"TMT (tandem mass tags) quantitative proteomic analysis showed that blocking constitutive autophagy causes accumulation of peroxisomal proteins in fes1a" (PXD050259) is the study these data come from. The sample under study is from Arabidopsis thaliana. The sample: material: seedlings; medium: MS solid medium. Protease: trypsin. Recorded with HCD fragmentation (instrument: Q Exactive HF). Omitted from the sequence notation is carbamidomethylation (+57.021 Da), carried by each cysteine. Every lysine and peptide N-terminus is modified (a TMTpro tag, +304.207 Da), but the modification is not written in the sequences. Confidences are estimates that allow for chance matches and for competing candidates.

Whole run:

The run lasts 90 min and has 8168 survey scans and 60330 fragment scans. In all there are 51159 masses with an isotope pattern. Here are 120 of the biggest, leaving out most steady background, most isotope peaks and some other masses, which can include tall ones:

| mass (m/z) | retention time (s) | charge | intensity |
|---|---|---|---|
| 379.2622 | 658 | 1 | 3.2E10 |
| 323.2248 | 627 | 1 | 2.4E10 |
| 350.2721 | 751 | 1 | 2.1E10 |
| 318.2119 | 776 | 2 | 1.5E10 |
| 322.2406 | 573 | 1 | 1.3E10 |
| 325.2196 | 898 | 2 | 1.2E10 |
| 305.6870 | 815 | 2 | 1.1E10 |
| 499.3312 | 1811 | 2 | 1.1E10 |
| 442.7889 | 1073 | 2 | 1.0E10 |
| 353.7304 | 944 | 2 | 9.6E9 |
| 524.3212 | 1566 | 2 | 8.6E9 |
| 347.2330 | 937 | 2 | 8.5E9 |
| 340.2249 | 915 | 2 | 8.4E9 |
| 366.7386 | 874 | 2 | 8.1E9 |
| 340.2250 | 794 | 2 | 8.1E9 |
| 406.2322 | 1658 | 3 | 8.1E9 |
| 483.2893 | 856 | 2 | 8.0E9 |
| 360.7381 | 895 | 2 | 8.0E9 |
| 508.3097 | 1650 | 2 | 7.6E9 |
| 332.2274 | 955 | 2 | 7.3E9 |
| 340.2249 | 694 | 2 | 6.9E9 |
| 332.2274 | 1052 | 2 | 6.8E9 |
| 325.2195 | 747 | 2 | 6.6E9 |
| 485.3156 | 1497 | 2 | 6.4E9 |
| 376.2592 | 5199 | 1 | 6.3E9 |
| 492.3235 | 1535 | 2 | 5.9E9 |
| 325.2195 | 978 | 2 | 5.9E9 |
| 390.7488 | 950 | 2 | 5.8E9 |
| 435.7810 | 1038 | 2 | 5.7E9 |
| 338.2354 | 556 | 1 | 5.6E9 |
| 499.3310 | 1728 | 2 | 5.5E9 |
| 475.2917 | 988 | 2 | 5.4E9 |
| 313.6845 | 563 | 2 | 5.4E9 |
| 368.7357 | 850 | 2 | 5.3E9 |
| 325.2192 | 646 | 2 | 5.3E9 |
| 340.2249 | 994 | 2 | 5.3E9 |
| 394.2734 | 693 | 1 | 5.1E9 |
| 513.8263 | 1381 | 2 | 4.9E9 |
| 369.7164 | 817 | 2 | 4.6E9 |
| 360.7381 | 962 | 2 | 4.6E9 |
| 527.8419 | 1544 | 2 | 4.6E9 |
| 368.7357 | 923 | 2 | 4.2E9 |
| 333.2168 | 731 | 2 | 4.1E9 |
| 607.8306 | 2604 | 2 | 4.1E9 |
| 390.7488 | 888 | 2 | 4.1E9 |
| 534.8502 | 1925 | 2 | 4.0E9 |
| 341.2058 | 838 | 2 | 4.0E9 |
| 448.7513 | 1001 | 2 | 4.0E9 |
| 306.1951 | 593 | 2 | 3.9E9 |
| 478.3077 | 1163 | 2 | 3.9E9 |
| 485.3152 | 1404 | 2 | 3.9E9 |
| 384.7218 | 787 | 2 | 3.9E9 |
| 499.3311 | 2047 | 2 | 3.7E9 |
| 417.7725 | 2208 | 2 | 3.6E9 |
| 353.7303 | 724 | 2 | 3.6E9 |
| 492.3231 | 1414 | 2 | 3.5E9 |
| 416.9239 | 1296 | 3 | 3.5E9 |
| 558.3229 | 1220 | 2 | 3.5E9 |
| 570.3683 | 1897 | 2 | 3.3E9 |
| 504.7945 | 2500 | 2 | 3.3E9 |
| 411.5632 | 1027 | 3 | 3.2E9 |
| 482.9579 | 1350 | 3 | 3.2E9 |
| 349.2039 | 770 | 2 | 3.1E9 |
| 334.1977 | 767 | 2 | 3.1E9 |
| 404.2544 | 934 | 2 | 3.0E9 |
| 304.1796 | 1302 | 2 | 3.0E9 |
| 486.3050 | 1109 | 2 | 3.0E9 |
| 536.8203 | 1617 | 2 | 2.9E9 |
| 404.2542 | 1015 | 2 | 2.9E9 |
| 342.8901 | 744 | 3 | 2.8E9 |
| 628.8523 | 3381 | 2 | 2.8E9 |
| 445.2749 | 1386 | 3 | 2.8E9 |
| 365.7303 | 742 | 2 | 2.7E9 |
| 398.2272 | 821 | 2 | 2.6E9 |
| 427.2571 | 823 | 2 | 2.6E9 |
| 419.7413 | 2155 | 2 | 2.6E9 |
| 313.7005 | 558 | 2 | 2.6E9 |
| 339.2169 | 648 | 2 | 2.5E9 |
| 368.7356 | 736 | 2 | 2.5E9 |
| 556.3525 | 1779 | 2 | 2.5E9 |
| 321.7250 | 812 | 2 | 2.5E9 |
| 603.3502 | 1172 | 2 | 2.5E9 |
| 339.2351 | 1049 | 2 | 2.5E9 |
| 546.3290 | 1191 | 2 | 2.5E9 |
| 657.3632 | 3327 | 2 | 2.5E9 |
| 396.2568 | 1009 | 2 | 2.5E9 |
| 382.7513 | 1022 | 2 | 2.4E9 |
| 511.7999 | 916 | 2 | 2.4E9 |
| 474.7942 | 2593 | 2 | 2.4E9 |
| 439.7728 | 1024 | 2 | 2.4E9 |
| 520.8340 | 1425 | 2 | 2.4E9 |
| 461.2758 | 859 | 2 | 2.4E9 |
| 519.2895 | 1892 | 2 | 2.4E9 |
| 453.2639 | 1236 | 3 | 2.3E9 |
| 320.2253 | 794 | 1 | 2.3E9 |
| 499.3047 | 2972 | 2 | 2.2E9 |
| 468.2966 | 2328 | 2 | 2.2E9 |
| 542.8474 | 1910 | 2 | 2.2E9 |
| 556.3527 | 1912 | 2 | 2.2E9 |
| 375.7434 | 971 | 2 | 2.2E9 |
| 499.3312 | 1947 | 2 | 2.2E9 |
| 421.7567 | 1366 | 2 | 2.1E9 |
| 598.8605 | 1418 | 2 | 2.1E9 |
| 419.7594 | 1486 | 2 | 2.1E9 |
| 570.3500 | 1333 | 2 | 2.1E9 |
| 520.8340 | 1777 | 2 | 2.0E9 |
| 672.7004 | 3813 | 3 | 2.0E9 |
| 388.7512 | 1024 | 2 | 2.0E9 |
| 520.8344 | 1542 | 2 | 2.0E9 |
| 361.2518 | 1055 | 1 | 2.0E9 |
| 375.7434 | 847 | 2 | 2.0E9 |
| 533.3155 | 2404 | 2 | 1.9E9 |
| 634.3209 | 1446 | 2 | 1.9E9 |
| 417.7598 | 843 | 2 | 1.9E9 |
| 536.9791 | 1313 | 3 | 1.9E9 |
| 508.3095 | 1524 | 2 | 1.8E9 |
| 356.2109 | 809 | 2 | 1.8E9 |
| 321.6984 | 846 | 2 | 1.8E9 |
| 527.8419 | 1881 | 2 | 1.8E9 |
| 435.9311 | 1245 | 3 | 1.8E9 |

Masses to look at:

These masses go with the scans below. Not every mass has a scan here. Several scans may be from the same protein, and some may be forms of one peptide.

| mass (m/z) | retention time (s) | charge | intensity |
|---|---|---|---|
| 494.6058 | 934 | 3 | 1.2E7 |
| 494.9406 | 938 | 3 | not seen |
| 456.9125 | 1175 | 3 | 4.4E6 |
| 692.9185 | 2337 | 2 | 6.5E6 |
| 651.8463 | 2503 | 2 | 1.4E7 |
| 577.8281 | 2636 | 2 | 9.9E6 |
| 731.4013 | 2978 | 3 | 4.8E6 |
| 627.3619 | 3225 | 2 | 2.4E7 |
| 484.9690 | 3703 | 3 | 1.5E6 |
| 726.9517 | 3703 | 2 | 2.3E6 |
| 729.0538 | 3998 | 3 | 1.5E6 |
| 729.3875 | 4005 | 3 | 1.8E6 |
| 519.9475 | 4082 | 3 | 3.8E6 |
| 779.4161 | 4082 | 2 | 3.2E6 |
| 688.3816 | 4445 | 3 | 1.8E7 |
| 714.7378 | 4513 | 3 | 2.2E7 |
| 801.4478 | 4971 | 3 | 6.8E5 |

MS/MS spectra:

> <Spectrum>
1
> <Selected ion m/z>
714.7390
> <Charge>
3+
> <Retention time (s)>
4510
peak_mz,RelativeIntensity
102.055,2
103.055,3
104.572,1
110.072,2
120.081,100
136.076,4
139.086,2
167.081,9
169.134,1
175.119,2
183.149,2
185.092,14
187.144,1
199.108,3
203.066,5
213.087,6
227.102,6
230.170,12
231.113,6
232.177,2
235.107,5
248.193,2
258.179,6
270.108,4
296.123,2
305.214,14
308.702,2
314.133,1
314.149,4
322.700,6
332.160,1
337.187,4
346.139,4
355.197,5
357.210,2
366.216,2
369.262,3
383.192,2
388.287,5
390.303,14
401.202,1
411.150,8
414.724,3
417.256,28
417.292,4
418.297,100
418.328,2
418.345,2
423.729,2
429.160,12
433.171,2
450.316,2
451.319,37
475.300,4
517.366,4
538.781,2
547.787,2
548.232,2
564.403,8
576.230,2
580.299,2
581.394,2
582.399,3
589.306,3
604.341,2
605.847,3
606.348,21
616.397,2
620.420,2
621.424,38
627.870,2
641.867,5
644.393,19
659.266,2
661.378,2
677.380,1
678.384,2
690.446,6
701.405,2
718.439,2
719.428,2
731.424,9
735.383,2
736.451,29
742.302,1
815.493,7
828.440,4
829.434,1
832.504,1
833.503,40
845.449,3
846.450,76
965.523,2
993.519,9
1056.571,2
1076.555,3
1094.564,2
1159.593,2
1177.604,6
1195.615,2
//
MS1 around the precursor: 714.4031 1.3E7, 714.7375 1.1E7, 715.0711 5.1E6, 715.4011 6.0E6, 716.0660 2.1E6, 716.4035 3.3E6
Suggested sequence: none found

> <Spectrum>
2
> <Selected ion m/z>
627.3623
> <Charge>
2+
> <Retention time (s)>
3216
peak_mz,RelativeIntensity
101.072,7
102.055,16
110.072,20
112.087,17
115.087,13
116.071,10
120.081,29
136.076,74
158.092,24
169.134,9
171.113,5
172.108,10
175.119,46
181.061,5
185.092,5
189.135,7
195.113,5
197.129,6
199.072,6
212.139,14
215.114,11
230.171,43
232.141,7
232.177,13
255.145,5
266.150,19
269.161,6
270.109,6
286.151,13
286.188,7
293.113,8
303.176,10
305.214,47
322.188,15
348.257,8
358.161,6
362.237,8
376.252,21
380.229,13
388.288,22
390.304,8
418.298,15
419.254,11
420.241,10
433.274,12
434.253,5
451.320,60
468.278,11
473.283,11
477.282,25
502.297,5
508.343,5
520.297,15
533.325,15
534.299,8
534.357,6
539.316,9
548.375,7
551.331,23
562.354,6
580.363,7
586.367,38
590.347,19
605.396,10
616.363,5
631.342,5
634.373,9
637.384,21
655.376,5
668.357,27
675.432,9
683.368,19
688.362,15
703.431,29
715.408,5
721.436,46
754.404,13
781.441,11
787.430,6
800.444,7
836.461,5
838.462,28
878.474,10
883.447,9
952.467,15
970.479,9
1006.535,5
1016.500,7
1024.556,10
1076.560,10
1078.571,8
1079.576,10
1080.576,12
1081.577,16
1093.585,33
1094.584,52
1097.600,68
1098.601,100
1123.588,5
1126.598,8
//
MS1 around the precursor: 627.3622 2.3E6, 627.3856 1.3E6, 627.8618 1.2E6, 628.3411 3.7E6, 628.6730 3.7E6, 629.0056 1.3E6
Suggested sequence: AYELGLAGR, probability 99%
Protein: NADP-dependent malic enzyme 1 (NADP-ME1, O82191)
Ion assignments: 102.055 is imm E, 112.087 is imm R-NH3, 136.076 is imm Y, 158.092 is y1-NH3, 175.119 is y1, 215.114 is y2-NH3, 232.141 is y2, 286.151 is y3-NH3, 303.176 is y3, 305.214 is whole tag, 348.257 is a1, 376.252 is b1, 473.283 is y5, 539.316 is b2, 586.367 is y6, 668.357 is b3, 715.408 is y7, 781.441 is b4, 838.462 is b5, 878.474 is y8
Looks chimeric with: QSYAESIYGEK (3+, m/z 628.34): 451.320 is y1, 580.363 is y2, 637.384 is y3, 683.368 is b3, 754.404 is b4, 800.444 is y4, 883.447 is b5, 970.479 is b6

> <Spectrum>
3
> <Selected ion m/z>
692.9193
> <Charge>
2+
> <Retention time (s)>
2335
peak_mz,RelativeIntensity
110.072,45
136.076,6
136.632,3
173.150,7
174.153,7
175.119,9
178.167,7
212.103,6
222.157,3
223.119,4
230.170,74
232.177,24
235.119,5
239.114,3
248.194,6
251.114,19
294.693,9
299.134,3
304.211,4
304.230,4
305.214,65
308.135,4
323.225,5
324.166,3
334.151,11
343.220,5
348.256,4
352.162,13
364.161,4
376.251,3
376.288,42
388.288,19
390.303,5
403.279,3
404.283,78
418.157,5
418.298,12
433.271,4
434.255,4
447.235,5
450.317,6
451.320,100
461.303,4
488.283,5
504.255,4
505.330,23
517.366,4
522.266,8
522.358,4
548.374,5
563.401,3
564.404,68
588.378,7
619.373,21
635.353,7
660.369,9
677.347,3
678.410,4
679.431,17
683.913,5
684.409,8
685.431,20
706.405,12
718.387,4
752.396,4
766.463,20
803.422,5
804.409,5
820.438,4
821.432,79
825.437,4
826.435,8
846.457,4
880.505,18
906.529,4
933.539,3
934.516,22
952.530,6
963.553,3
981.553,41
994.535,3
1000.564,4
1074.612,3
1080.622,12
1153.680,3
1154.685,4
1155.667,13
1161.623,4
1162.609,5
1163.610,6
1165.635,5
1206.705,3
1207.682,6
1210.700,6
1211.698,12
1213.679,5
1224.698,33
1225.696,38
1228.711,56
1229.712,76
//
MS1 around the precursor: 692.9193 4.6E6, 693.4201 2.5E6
Suggested sequence: VTNSDLK, probability 99%
Protein: NADP-dependent malic enzyme 1 (NADP-ME1, O82191)
Ion assignments: 305.214 is whole tag, 376.288 is a1, 404.283 is b1, 418.157 is internal TNSD, 451.320 is y1, 505.330 is b2, 564.404 is y2, 619.373 is b3, 678.410 is a4, 679.431 is y3, 683.913 is precursor-H2O 2+, 684.409 is precursor-NH3 2+, 706.405 is b4, 766.463 is y4, 803.422 is b5-H2O, 804.409 is b5-NH3, 821.432 is b5, 880.505 is y5, 934.516 is b6, 981.553 is y6

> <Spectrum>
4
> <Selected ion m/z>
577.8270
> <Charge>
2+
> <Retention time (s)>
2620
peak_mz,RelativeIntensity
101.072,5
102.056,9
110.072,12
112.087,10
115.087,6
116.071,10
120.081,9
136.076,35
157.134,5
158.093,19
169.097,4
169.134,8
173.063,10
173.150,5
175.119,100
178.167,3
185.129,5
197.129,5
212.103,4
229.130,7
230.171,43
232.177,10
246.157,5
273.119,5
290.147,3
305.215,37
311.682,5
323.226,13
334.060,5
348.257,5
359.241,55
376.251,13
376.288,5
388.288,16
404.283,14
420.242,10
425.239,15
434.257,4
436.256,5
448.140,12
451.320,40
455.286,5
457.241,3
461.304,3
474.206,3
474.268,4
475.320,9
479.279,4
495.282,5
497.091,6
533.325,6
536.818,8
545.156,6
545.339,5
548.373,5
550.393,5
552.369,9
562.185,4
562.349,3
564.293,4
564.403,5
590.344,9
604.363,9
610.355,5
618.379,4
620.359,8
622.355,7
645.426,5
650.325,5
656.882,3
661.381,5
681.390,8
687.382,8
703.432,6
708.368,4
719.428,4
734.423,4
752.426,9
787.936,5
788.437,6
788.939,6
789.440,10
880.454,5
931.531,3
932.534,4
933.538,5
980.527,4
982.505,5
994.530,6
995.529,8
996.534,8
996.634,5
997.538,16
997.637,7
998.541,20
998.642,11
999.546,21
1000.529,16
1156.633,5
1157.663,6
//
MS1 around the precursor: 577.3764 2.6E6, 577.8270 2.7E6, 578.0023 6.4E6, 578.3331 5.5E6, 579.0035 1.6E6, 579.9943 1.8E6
Suggested sequence: GTFAAIDR, probability 98%
Protein: ABC transporter B family member 28 (ABCB28, Q8LPQ6)
Ion assignments: 112.087 is imm R-NH3, 120.081 is imm F, 158.093 is y1-NH3, 175.119 is y1, 273.119 is y2-NH3, 290.147 is y2, 305.215 is whole tag, 457.241 is y4-NH3, 474.268 is y4, 610.355 is b3, 681.390 is b4, 734.423 is b5-H2O, 752.426 is b5, 980.527 is b7

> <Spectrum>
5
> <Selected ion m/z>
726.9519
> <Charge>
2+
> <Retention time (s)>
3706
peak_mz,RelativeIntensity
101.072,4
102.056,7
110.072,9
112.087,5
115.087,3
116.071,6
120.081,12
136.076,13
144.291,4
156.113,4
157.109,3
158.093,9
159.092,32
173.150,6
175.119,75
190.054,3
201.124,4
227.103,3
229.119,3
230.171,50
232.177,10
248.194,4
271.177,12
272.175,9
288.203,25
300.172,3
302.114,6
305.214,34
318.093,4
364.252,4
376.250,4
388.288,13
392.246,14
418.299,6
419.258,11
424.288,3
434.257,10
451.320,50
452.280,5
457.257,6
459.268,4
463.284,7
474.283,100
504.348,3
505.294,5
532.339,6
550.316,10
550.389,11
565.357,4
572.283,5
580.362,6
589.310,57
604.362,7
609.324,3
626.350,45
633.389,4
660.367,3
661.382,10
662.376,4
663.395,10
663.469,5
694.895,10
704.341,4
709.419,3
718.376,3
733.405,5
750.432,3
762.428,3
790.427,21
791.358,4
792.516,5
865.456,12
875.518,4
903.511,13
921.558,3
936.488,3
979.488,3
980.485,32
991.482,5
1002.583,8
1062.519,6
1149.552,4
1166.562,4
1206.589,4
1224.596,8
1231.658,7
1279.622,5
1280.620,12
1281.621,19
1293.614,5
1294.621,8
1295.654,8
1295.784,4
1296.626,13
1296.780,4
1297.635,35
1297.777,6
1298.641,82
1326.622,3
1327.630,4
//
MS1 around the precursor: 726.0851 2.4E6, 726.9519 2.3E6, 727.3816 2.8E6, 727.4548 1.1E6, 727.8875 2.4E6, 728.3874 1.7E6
Suggested sequence: NLEELVK, probability 85% or NLEEIVK, probability 5%
Leucine and isoleucine cannot be told apart here.
Protein: hypothetical protein (AT9943_LOCUS1679, A0A7G2DXE0)
Ion assignments, taking the likeliest candidate: 102.056 is imm E, 305.214 is whole tag, 419.258 is b1, 451.320 is y1, 452.280 is y5-H2O 2+, 504.348 is a2, 532.339 is b2, 550.389 is y2, 633.389 is a3, 661.382 is b3, 663.469 is y3, 762.428 is a4, 790.427 is b4, 792.516 is y4, 875.518 is a5, 903.511 is b5, 921.558 is y5, 1002.583 is b6
Looks chimeric with: SASLSDDWIR (2+, m/z 727.38): 175.119 is y1, 288.203 is y2, 463.284 is b2, 474.283 is y3, 550.316 is b3, 589.310 is y4, 704.341 is y5, 750.432 is b5, 865.456 is b6, 980.485 is b7, 991.482 is y8, 1062.519 is y9, 1166.562 is b8

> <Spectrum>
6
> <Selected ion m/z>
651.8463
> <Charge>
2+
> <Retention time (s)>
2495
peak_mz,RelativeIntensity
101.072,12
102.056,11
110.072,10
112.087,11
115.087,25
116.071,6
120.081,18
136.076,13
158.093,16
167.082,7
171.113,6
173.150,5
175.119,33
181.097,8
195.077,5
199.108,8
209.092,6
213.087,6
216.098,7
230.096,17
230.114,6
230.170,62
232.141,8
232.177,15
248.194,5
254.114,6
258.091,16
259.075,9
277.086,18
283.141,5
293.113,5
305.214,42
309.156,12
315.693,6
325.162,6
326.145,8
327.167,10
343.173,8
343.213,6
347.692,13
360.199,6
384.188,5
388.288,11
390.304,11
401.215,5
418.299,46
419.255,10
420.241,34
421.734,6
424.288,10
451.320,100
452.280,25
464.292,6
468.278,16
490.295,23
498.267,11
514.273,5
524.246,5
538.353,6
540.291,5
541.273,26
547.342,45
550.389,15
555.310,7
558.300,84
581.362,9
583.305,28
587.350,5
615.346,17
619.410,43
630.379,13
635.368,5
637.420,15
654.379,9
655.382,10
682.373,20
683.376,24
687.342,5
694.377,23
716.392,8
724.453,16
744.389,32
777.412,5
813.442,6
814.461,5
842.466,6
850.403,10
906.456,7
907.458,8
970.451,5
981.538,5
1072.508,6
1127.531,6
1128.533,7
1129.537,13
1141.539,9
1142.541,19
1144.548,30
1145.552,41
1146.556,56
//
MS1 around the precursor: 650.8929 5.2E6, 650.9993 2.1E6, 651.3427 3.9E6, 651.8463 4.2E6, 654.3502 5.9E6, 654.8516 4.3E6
Suggested sequence: FYEPTQGR with an M+1 precursor, probability 99%
Protein: ABC transporter B family member 28 (ABCB28, Q8LPQ6)
Ion assignments: 101.072 is imm Q, 102.056 is imm E, 112.087 is imm R-NH3, 120.081 is imm F, 136.076 is imm Y, 158.093 is y1-NH3, 175.119 is y1, 232.141 is y2, 305.214 is whole tag, 309.156 is internal PTQ-H2O, 327.167 is internal PTQ, 343.173 is y3-NH3, 360.199 is y3, 384.188 is internal PTQG, 424.288 is a1, 452.280 is b1, 540.291 is y5-H2O, 541.273 is y5-NH3, 558.300 is y5, 587.350 is a2, 615.346 is b2, 687.342 is y6, 716.392 is a3, 744.389 is b3, 850.403 is y7

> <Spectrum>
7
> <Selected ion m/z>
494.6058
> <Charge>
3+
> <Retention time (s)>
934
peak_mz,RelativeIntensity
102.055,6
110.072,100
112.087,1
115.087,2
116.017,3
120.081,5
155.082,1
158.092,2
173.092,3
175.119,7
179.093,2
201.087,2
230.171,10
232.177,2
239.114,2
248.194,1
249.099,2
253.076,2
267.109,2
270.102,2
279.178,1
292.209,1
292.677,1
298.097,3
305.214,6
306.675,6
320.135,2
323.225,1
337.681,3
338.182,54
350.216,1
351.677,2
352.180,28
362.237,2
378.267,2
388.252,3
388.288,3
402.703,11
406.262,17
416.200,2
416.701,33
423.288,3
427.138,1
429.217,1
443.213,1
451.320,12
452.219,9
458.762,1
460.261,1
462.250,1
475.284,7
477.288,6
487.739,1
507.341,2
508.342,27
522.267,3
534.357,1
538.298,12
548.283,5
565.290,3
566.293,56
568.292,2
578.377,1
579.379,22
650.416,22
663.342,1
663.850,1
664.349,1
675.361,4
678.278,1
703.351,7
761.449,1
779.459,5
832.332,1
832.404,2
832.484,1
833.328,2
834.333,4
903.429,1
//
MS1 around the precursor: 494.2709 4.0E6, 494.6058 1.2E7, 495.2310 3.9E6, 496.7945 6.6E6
Suggested sequence: TCHEAAGK, probability 99%
Protein: MAP3K-like protein kinase (C7A10.410, O23190)
Ion assignments: 102.055 is imm E, 110.072 is imm H, 173.092 is internal EA-CO, 201.087 is internal EA, 239.114 is internal HE-CO, 249.099 is internal HE-H2O, 267.109 is internal HE, 270.102 is internal CH-CO, 298.097 is internal CH, 305.214 is whole tag, 352.180 is b3 2+, 378.267 is a1, 406.262 is b1, 416.701 is b4 2+, 427.138 is internal CHE, 443.213 is b5-H2O 2+, 451.320 is y1, 452.219 is b5 2+, 458.762 is y6 2+, 487.739 is b6 2+, 508.342 is y2, 538.298 is a2, 548.283 is b2-H2O, 566.293 is b2, 579.379 is y3, 650.416 is y4, 675.361 is a3, 703.351 is b3, 761.449 is y5-H2O, 779.459 is y5, 903.429 is b5

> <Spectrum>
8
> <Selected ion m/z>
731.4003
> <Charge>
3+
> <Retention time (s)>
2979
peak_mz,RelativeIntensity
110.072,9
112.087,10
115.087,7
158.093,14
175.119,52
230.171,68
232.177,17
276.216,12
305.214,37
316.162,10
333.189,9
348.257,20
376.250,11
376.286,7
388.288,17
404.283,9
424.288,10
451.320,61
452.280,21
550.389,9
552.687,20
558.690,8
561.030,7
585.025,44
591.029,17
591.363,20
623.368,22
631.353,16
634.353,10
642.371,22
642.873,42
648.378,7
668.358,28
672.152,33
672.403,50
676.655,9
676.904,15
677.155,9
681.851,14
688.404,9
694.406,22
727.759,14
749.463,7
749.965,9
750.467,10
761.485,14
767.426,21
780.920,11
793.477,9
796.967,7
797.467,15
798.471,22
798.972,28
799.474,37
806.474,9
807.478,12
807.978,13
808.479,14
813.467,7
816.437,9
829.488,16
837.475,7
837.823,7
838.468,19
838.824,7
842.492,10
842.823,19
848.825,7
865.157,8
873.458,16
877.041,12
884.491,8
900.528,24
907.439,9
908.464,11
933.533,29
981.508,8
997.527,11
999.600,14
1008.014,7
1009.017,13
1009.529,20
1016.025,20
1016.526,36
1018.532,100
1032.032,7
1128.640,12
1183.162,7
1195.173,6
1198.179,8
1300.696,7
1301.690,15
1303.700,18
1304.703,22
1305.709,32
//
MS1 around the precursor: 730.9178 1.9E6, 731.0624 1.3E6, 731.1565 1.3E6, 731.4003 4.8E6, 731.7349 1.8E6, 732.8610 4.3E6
Suggested sequence: AGGGSGTDREVAVVANLSAR with an M+1 precursor, probability 99%
Protein: NAD(P)-binding Rossmann-fold superfamily protein (At4g20750, A0A1P8B7H4)
Ion assignments: 112.087 is imm R-NH3, 158.093 is y1-NH3, 175.119 is y1, 305.214 is whole tag, 316.162 is y3-NH3, 333.189 is y3, 348.257 is a1, 376.250 is b1, 631.353 is y6, 634.353 is b5, 642.873 is y12 2+, 681.851 is b12 2+, 780.920 is b14 2+, 816.437 is b15 2+, 829.488 is y8, 873.458 is b16 2+, 900.528 is y9, 907.439 is b8, 908.464 is y19 2+, 999.600 is y10, 1128.640 is y11

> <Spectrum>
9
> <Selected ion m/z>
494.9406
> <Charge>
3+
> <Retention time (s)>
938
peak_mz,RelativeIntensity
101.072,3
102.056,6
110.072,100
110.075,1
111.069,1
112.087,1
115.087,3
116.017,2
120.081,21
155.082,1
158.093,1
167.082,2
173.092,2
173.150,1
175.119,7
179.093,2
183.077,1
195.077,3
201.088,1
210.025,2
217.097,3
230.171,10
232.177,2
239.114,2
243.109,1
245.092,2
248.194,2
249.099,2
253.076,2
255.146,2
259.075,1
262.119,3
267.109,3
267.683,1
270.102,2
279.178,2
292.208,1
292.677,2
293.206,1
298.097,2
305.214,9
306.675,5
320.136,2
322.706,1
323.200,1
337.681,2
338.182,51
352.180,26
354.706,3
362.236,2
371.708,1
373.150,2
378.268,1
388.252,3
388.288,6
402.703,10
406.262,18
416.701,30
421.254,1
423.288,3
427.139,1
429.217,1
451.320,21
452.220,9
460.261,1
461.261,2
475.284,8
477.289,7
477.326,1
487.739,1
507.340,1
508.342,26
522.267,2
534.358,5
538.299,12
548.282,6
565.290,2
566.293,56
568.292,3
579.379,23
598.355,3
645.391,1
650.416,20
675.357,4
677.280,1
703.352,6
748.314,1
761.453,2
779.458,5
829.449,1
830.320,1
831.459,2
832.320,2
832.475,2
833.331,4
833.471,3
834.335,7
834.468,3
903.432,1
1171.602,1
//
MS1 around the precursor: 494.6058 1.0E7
Suggested sequence: TCHEAAGK with an M+1 precursor, probability 99%
Protein: MAP3K-like protein kinase (C7A10.410, O23190)
Ion assignments: 102.056 is imm E, 110.072 is imm H, 173.092 is internal EA-CO, 183.077 is internal EA-H2O, 201.088 is internal EA, 239.114 is internal HE-CO, 249.099 is internal HE-H2O, 267.109 is internal HE, 270.102 is internal CH-CO, 298.097 is internal CH, 305.214 is whole tag, 352.180 is b3 2+, 378.268 is a1, 406.262 is b1, 416.701 is b4 2+, 427.139 is internal CHE, 451.320 is y1, 452.220 is b5 2+, 487.739 is b6 2+, 508.342 is y2, 538.299 is a2, 548.282 is b2-H2O, 566.293 is b2, 579.379 is y3, 650.416 is y4, 675.357 is a3, 703.352 is b3, 761.453 is y5-H2O, 779.458 is y5, 903.432 is b5

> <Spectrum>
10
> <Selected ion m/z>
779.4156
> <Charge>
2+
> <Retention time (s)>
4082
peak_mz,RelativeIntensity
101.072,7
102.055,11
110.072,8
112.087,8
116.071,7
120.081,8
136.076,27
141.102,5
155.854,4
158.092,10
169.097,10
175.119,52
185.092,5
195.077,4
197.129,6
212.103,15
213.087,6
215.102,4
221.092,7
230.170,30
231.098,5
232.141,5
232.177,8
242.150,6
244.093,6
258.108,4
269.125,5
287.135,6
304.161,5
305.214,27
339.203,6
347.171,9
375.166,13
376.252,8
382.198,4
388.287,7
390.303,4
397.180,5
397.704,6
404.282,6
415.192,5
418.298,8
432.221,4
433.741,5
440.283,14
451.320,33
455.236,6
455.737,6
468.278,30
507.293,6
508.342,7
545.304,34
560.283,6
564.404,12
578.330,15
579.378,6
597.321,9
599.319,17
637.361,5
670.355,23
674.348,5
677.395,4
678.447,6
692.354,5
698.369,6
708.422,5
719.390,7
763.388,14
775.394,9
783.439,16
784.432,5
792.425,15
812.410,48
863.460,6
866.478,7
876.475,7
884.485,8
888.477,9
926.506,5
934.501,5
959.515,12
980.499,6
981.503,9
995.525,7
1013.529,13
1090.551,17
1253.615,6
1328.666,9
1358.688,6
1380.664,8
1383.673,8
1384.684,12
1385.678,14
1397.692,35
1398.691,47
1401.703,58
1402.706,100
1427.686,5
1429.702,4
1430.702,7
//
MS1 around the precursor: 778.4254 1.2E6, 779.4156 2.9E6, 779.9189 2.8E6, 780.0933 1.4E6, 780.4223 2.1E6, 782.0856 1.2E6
Suggested sequence: YMALTELQER, probability 99%
Protein: NADP-dependent malic enzyme 1 (NADP-ME1, O82191)
Ion assignments: 101.072 is imm Q, 102.055 is imm E, 112.087 is imm R-NH3, 136.076 is imm Y, 158.092 is y1-NH3, 175.119 is y1, 287.135 is y2-NH3, 304.161 is y2, 305.214 is whole tag, 415.192 is y3-NH3, 432.221 is y3, 440.283 is a1, 468.278 is b1, 545.304 is y4, 599.319 is b2, 670.355 is b3, 674.348 is y5, 775.394 is y6, 783.439 is b4, 866.478 is b5-H2O, 884.485 is b5, 888.477 is y7, 959.515 is y8, 995.525 is b6-H2O, 1013.529 is b6, 1090.551 is y9
Looks chimeric with: AMAVDAAAEGGPSDLNLK (3+, m/z 780.09): 451.320 is y1, 507.293 is b2, 564.404 is y2, 578.330 is b3, 677.395 is b4, 678.447 is y3, 792.425 is b5, 863.460 is b6, 934.501 is b7

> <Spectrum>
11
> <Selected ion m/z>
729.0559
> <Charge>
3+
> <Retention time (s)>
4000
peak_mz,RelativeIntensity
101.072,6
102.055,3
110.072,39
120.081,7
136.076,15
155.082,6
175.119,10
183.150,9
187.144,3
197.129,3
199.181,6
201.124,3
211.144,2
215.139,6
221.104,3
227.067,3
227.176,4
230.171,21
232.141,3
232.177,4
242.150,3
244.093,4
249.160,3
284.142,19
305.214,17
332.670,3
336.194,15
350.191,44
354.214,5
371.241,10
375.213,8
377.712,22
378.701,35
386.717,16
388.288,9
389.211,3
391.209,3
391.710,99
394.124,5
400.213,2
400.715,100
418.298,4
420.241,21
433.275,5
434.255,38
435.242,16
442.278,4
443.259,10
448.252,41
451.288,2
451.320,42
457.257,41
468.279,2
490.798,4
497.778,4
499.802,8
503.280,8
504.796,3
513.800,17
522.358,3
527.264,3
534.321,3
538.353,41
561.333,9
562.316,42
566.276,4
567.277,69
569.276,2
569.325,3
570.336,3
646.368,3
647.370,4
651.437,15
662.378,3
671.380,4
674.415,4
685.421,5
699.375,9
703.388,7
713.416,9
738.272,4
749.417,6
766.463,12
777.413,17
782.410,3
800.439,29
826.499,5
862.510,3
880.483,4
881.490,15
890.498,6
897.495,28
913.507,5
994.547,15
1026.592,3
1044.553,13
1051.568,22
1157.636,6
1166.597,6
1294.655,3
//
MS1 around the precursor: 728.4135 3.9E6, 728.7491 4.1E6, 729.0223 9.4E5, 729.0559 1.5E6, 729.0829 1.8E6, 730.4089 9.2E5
Suggested sequence: DM[Oxidation]PLLQDGPPPGGFAPVR with an M+1 precursor, probability 99%
Protein: NADH dehydrogenase [ubiquinone] 1 alpha subcomplex subunit 13-A (MEE4, Q8RWA7) (or a close relative)
Ion assignments: 101.072 is imm Q, 120.081 is imm F, 175.119 is y1, 305.214 is whole tag, 354.214 is y3-NH3, 371.241 is y3, 420.241 is b1, 442.278 is y4, 497.778 is y10 2+, 503.280 is b2-CH4SO, 527.264 is internal PPGGFA, 567.277 is b2, 646.368 is y6, 647.370 is y6 M+1, 703.388 is y7, 713.416 is b4-CH4SO, 749.417 is a4, 777.413 is b4, 800.439 is y8, 826.499 is b5-CH4SO, 890.498 is b5, 897.495 is y9, 994.547 is y10, 1051.568 is y11, 1166.597 is y12, 1294.655 is y13

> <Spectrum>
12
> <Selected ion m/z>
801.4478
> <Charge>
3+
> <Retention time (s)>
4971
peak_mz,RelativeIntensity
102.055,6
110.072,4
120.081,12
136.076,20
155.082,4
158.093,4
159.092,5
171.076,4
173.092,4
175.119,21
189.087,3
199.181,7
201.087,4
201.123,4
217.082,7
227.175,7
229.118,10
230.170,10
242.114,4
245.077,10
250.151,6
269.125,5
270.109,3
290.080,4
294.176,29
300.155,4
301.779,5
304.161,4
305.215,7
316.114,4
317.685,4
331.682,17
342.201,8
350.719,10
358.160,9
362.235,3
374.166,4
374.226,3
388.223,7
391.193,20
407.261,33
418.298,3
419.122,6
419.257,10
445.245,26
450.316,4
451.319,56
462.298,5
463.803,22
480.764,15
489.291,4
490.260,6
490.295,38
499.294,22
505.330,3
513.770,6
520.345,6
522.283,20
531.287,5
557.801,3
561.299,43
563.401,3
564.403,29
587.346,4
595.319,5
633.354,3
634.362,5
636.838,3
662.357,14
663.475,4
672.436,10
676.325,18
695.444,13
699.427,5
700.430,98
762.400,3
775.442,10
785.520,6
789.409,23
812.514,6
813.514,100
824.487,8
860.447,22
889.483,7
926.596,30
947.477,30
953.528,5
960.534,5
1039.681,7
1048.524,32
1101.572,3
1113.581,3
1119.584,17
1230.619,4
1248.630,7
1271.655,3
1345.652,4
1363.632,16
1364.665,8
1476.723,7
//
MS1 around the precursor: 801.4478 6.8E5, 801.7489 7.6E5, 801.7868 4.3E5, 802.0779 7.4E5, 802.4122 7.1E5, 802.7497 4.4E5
Suggested sequence: NAPILILDEATSALDAVSER, probability 90%
Protein: ABC transporter B family member 28 (ABCB28, Q8LPQ6)
Ion assignments: 102.055 is imm E, 155.082 is internal AT-H2O, 158.093 is y1-NH3, 171.076 is internal TS-H2O, 173.092 is internal AT, 175.119 is y1, 189.087 is internal TS, 199.181 is internal IL-CO, 201.087 is internal EA, 201.123 is internal LD-CO, 217.082 is internal SE, 227.175 is internal IL, 229.118 is internal LD, 245.077 is internal DE, 300.155 is internal ALD, 304.161 is y2, 305.215 is whole tag, 316.114 is internal DEA, 342.201 is internal ILD, 358.160 is internal LDE, 374.166 is y3-NH3, 391.193 is y3, 419.257 is b1, 462.298 is a2, 490.260 is y4, 490.295 is b2, 561.299 is y5, 587.346 is b3, 672.436 is a4, 676.325 is y6, 700.430 is b4, 785.520 is a5, 789.409 is y7, 813.514 is b5, 860.447 is y8, 926.596 is b6, 947.477 is y9, 1039.681 is b7, 1048.524 is y10, 1363.632 is y13, 1476.723 is y14
Looks chimeric with: GHYLNATAGTCEEMIK (3+, m/z 801.75): 451.319 is y1, 499.294 is b2, 564.403 is y2, 662.357 is b3, 695.444 is y3, 775.442 is b4, 824.487 is y4, 889.483 is b5, 953.528 is y5

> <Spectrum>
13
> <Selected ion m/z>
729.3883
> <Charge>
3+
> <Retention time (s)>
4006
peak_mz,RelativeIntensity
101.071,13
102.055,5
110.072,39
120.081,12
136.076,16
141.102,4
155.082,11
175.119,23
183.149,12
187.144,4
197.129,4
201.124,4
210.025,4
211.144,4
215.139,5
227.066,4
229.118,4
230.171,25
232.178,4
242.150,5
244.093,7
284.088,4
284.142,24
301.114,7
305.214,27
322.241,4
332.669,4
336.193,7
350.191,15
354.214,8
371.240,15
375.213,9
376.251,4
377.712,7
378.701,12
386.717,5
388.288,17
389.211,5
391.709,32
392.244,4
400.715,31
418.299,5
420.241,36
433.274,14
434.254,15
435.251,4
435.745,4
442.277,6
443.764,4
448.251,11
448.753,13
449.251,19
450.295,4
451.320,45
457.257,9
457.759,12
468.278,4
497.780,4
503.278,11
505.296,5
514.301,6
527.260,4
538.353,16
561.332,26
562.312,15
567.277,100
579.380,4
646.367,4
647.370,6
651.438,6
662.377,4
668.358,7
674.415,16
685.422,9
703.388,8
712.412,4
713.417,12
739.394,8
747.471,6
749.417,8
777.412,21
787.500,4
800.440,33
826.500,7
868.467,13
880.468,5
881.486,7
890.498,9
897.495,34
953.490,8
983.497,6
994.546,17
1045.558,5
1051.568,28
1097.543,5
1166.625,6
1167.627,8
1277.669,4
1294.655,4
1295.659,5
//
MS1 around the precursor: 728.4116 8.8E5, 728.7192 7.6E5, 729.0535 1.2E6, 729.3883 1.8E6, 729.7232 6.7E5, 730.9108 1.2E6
Suggested sequence: DM[Oxidation]PLLQDGPPPGGFAPVR with an M+2 precursor, probability 99%
Protein: NADH dehydrogenase [ubiquinone] 1 alpha subcomplex subunit 13-A (MEE4, Q8RWA7) (or a close relative)
Ion assignments: 101.071 is imm Q, 120.081 is imm F, 175.119 is y1, 301.114 is internal QDG, 305.214 is whole tag, 354.214 is y3-NH3, 371.240 is y3, 392.244 is a1, 420.241 is b1, 442.277 is y4, 449.251 is y9 2+, 497.780 is y10 2+, 503.278 is b2-CH4SO, 527.260 is internal PPGGFA, 567.277 is b2, 646.367 is y6, 647.370 is y6 M+1, 703.388 is y7, 713.417 is b4-CH4SO, 749.417 is a4, 777.412 is b4, 800.440 is y8, 826.500 is b5-CH4SO, 880.468 is y9-NH3, 890.498 is b5, 897.495 is y9, 994.546 is y10, 1051.568 is y11, 1294.655 is y13, 1295.659 is y13 M+1

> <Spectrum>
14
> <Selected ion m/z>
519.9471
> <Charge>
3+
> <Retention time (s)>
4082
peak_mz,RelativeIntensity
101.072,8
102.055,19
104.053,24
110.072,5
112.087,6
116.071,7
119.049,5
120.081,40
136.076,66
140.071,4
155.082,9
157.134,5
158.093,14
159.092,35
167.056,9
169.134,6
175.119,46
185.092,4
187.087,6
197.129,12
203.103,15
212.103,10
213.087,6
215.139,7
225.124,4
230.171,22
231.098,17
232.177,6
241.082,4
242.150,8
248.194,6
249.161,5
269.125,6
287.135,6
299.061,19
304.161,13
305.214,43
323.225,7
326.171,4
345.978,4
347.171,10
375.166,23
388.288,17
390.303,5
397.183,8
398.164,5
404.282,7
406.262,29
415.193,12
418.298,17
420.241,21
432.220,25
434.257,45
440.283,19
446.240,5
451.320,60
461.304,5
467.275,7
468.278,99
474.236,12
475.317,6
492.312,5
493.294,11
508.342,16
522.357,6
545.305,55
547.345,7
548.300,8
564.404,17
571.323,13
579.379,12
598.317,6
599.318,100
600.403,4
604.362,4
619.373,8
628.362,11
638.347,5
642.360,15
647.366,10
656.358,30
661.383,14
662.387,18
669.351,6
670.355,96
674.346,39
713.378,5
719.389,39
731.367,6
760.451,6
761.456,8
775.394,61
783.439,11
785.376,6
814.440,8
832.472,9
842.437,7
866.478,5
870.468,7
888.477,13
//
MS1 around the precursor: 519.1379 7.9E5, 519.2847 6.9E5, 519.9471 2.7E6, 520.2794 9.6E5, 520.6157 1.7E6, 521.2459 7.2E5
The same neutral mass as scan 10, at another charge and at about the same time. The peaks in common include scan 10's b4, y1, y2, y3, y4, y5, y6 and y7.
Suggested sequence: YMALTELQER, probability 99%
Protein: NADP-dependent malic enzyme 1 (NADP-ME1, O82191)
Ion assignments: 101.072 is imm Q, 102.055 is imm E, 104.053 is imm M, 112.087 is imm R-NH3, 136.076 is imm Y, 158.093 is y1-NH3, 175.119 is y1, 197.129 is internal LT-H2O, 203.103 is internal TE-CO, 213.087 is internal TE-H2O, 215.139 is internal LT, 231.098 is internal TE, 242.150 is internal LQ, 287.135 is y2-NH3, 304.161 is y2, 305.214 is whole tag, 415.193 is y3-NH3, 432.220 is y3, 440.283 is a1, 468.278 is b1, 545.305 is y4, 571.323 is a2, 599.318 is b2, 642.360 is a3, 670.355 is b3, 674.346 is y5, 775.394 is y6, 783.439 is b4, 866.478 is b5-H2O, 870.468 is y7-H2O, 888.477 is y7

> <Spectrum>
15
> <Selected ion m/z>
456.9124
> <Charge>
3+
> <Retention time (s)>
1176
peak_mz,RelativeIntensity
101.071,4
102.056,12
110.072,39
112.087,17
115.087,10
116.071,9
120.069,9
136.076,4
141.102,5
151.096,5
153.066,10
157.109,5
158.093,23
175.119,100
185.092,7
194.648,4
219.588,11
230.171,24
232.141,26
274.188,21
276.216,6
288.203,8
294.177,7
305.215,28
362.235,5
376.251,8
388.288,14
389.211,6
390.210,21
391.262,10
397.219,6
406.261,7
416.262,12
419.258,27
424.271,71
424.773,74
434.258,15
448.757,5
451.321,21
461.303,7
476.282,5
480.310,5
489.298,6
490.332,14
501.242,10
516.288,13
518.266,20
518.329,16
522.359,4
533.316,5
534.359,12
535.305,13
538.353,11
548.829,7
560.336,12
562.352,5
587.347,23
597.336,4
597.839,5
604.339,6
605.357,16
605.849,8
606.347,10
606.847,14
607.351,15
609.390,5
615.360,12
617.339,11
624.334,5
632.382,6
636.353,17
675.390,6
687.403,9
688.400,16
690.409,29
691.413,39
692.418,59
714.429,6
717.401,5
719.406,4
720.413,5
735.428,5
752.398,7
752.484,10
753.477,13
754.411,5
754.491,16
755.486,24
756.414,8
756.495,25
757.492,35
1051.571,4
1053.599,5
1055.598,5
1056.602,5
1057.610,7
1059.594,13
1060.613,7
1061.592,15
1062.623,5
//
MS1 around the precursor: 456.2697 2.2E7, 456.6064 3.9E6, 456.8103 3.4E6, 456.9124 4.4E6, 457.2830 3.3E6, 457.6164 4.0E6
Suggested sequence: GGVSM[Oxidation]VQGASR, probability 99%
Protein: NAD(P)-binding Rossmann-fold superfamily protein (At4g20750, A0A1P8B7H4)
Ion assignments: 101.071 is imm Q, 112.087 is imm R-NH3, 157.109 is y1-H2O, 158.093 is y1-NH3, 175.119 is y1, 305.215 is whole tag, 362.235 is b1, 390.210 is y4, 391.262 is a2, 419.258 is b2, 490.332 is a3, 501.242 is y5-NH3, 518.266 is y5, 518.329 is b3, 587.347 is b4-H2O, 605.357 is b4, 617.339 is y6, 688.400 is b5-CH4SO, 752.398 is b5

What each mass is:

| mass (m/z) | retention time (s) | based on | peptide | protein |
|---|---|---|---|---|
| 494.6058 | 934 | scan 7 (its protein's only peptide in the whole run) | TCHEAAGK | C7A10.410 (rests on one peptide) |
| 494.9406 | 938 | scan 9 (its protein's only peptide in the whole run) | TCHEAAGK with an M+1 precursor | C7A10.410 (rests on one peptide) |
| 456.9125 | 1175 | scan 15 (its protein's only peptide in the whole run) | GGVSM[Oxidation]VQGASR | NAD(P)-binding Rossmann-fold superfamily protein (A0A1P8B7H4) (rests on one peptide) |
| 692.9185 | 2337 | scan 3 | VTNSDLK | NADP-ME1 |
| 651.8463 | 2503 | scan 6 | FYEPTQGR with an M+1 precursor | ABCB28 |
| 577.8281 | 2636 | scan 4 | GTFAAIDR | ABCB28 |
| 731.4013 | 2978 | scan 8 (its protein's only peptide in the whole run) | AGGGSGTDREVAVVANLSAR with an M+1 precursor | NAD(P)-binding Rossmann-fold superfamily protein (A0A1P8B7H4) (rests on one peptide) |
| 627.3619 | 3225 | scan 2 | AYELGLAGR | NADP-ME1 |
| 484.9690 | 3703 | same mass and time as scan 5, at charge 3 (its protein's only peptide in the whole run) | NLEELVK | hypothetical protein (A0A7G2DXE0) (rests on one peptide) |
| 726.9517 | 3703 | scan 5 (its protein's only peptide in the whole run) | NLEELVK | hypothetical protein (A0A7G2DXE0) (rests on one peptide) |
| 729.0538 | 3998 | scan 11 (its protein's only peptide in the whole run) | DM[Oxidation]PLLQDGPPPGGFAPVR with an M+1 precursor | MEE4 (or a close relative) (rests on one peptide) |
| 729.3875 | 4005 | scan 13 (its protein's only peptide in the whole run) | DM[Oxidation]PLLQDGPPPGGFAPVR with an M+2 precursor | MEE4 (or a close relative) (rests on one peptide) |
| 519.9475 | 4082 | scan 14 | YMALTELQER | NADP-ME1 |
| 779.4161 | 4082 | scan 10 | YMALTELQER | NADP-ME1 |
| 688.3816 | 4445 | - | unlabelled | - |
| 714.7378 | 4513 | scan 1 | unlabelled | - |
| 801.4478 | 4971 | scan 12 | NAPILILDEATSALDAVSER | ABCB28 |

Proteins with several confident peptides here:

- Scans 2, 3, 10 and 14: 3 peptides of NADP-dependent malic enzyme 1 (NADP-ME1, O82191). These scans cover residues 4-10, 99-108 and 549-557 of its 581 residues.
- Scans 4, 6 and 12: 3 peptides of ABC transporter B family member 28 (ABCB28, Q8LPQ6). These scans cover residues 393-400, 521-528 and 628-647 of its 714 residues.
- Scans 8 and 15: 2 peptides of NAD(P)-binding Rossmann-fold superfamily protein (At4g20750, A0A1P8B7H4). These scans cover residues 63-73 and 197-216 of its 318 residues.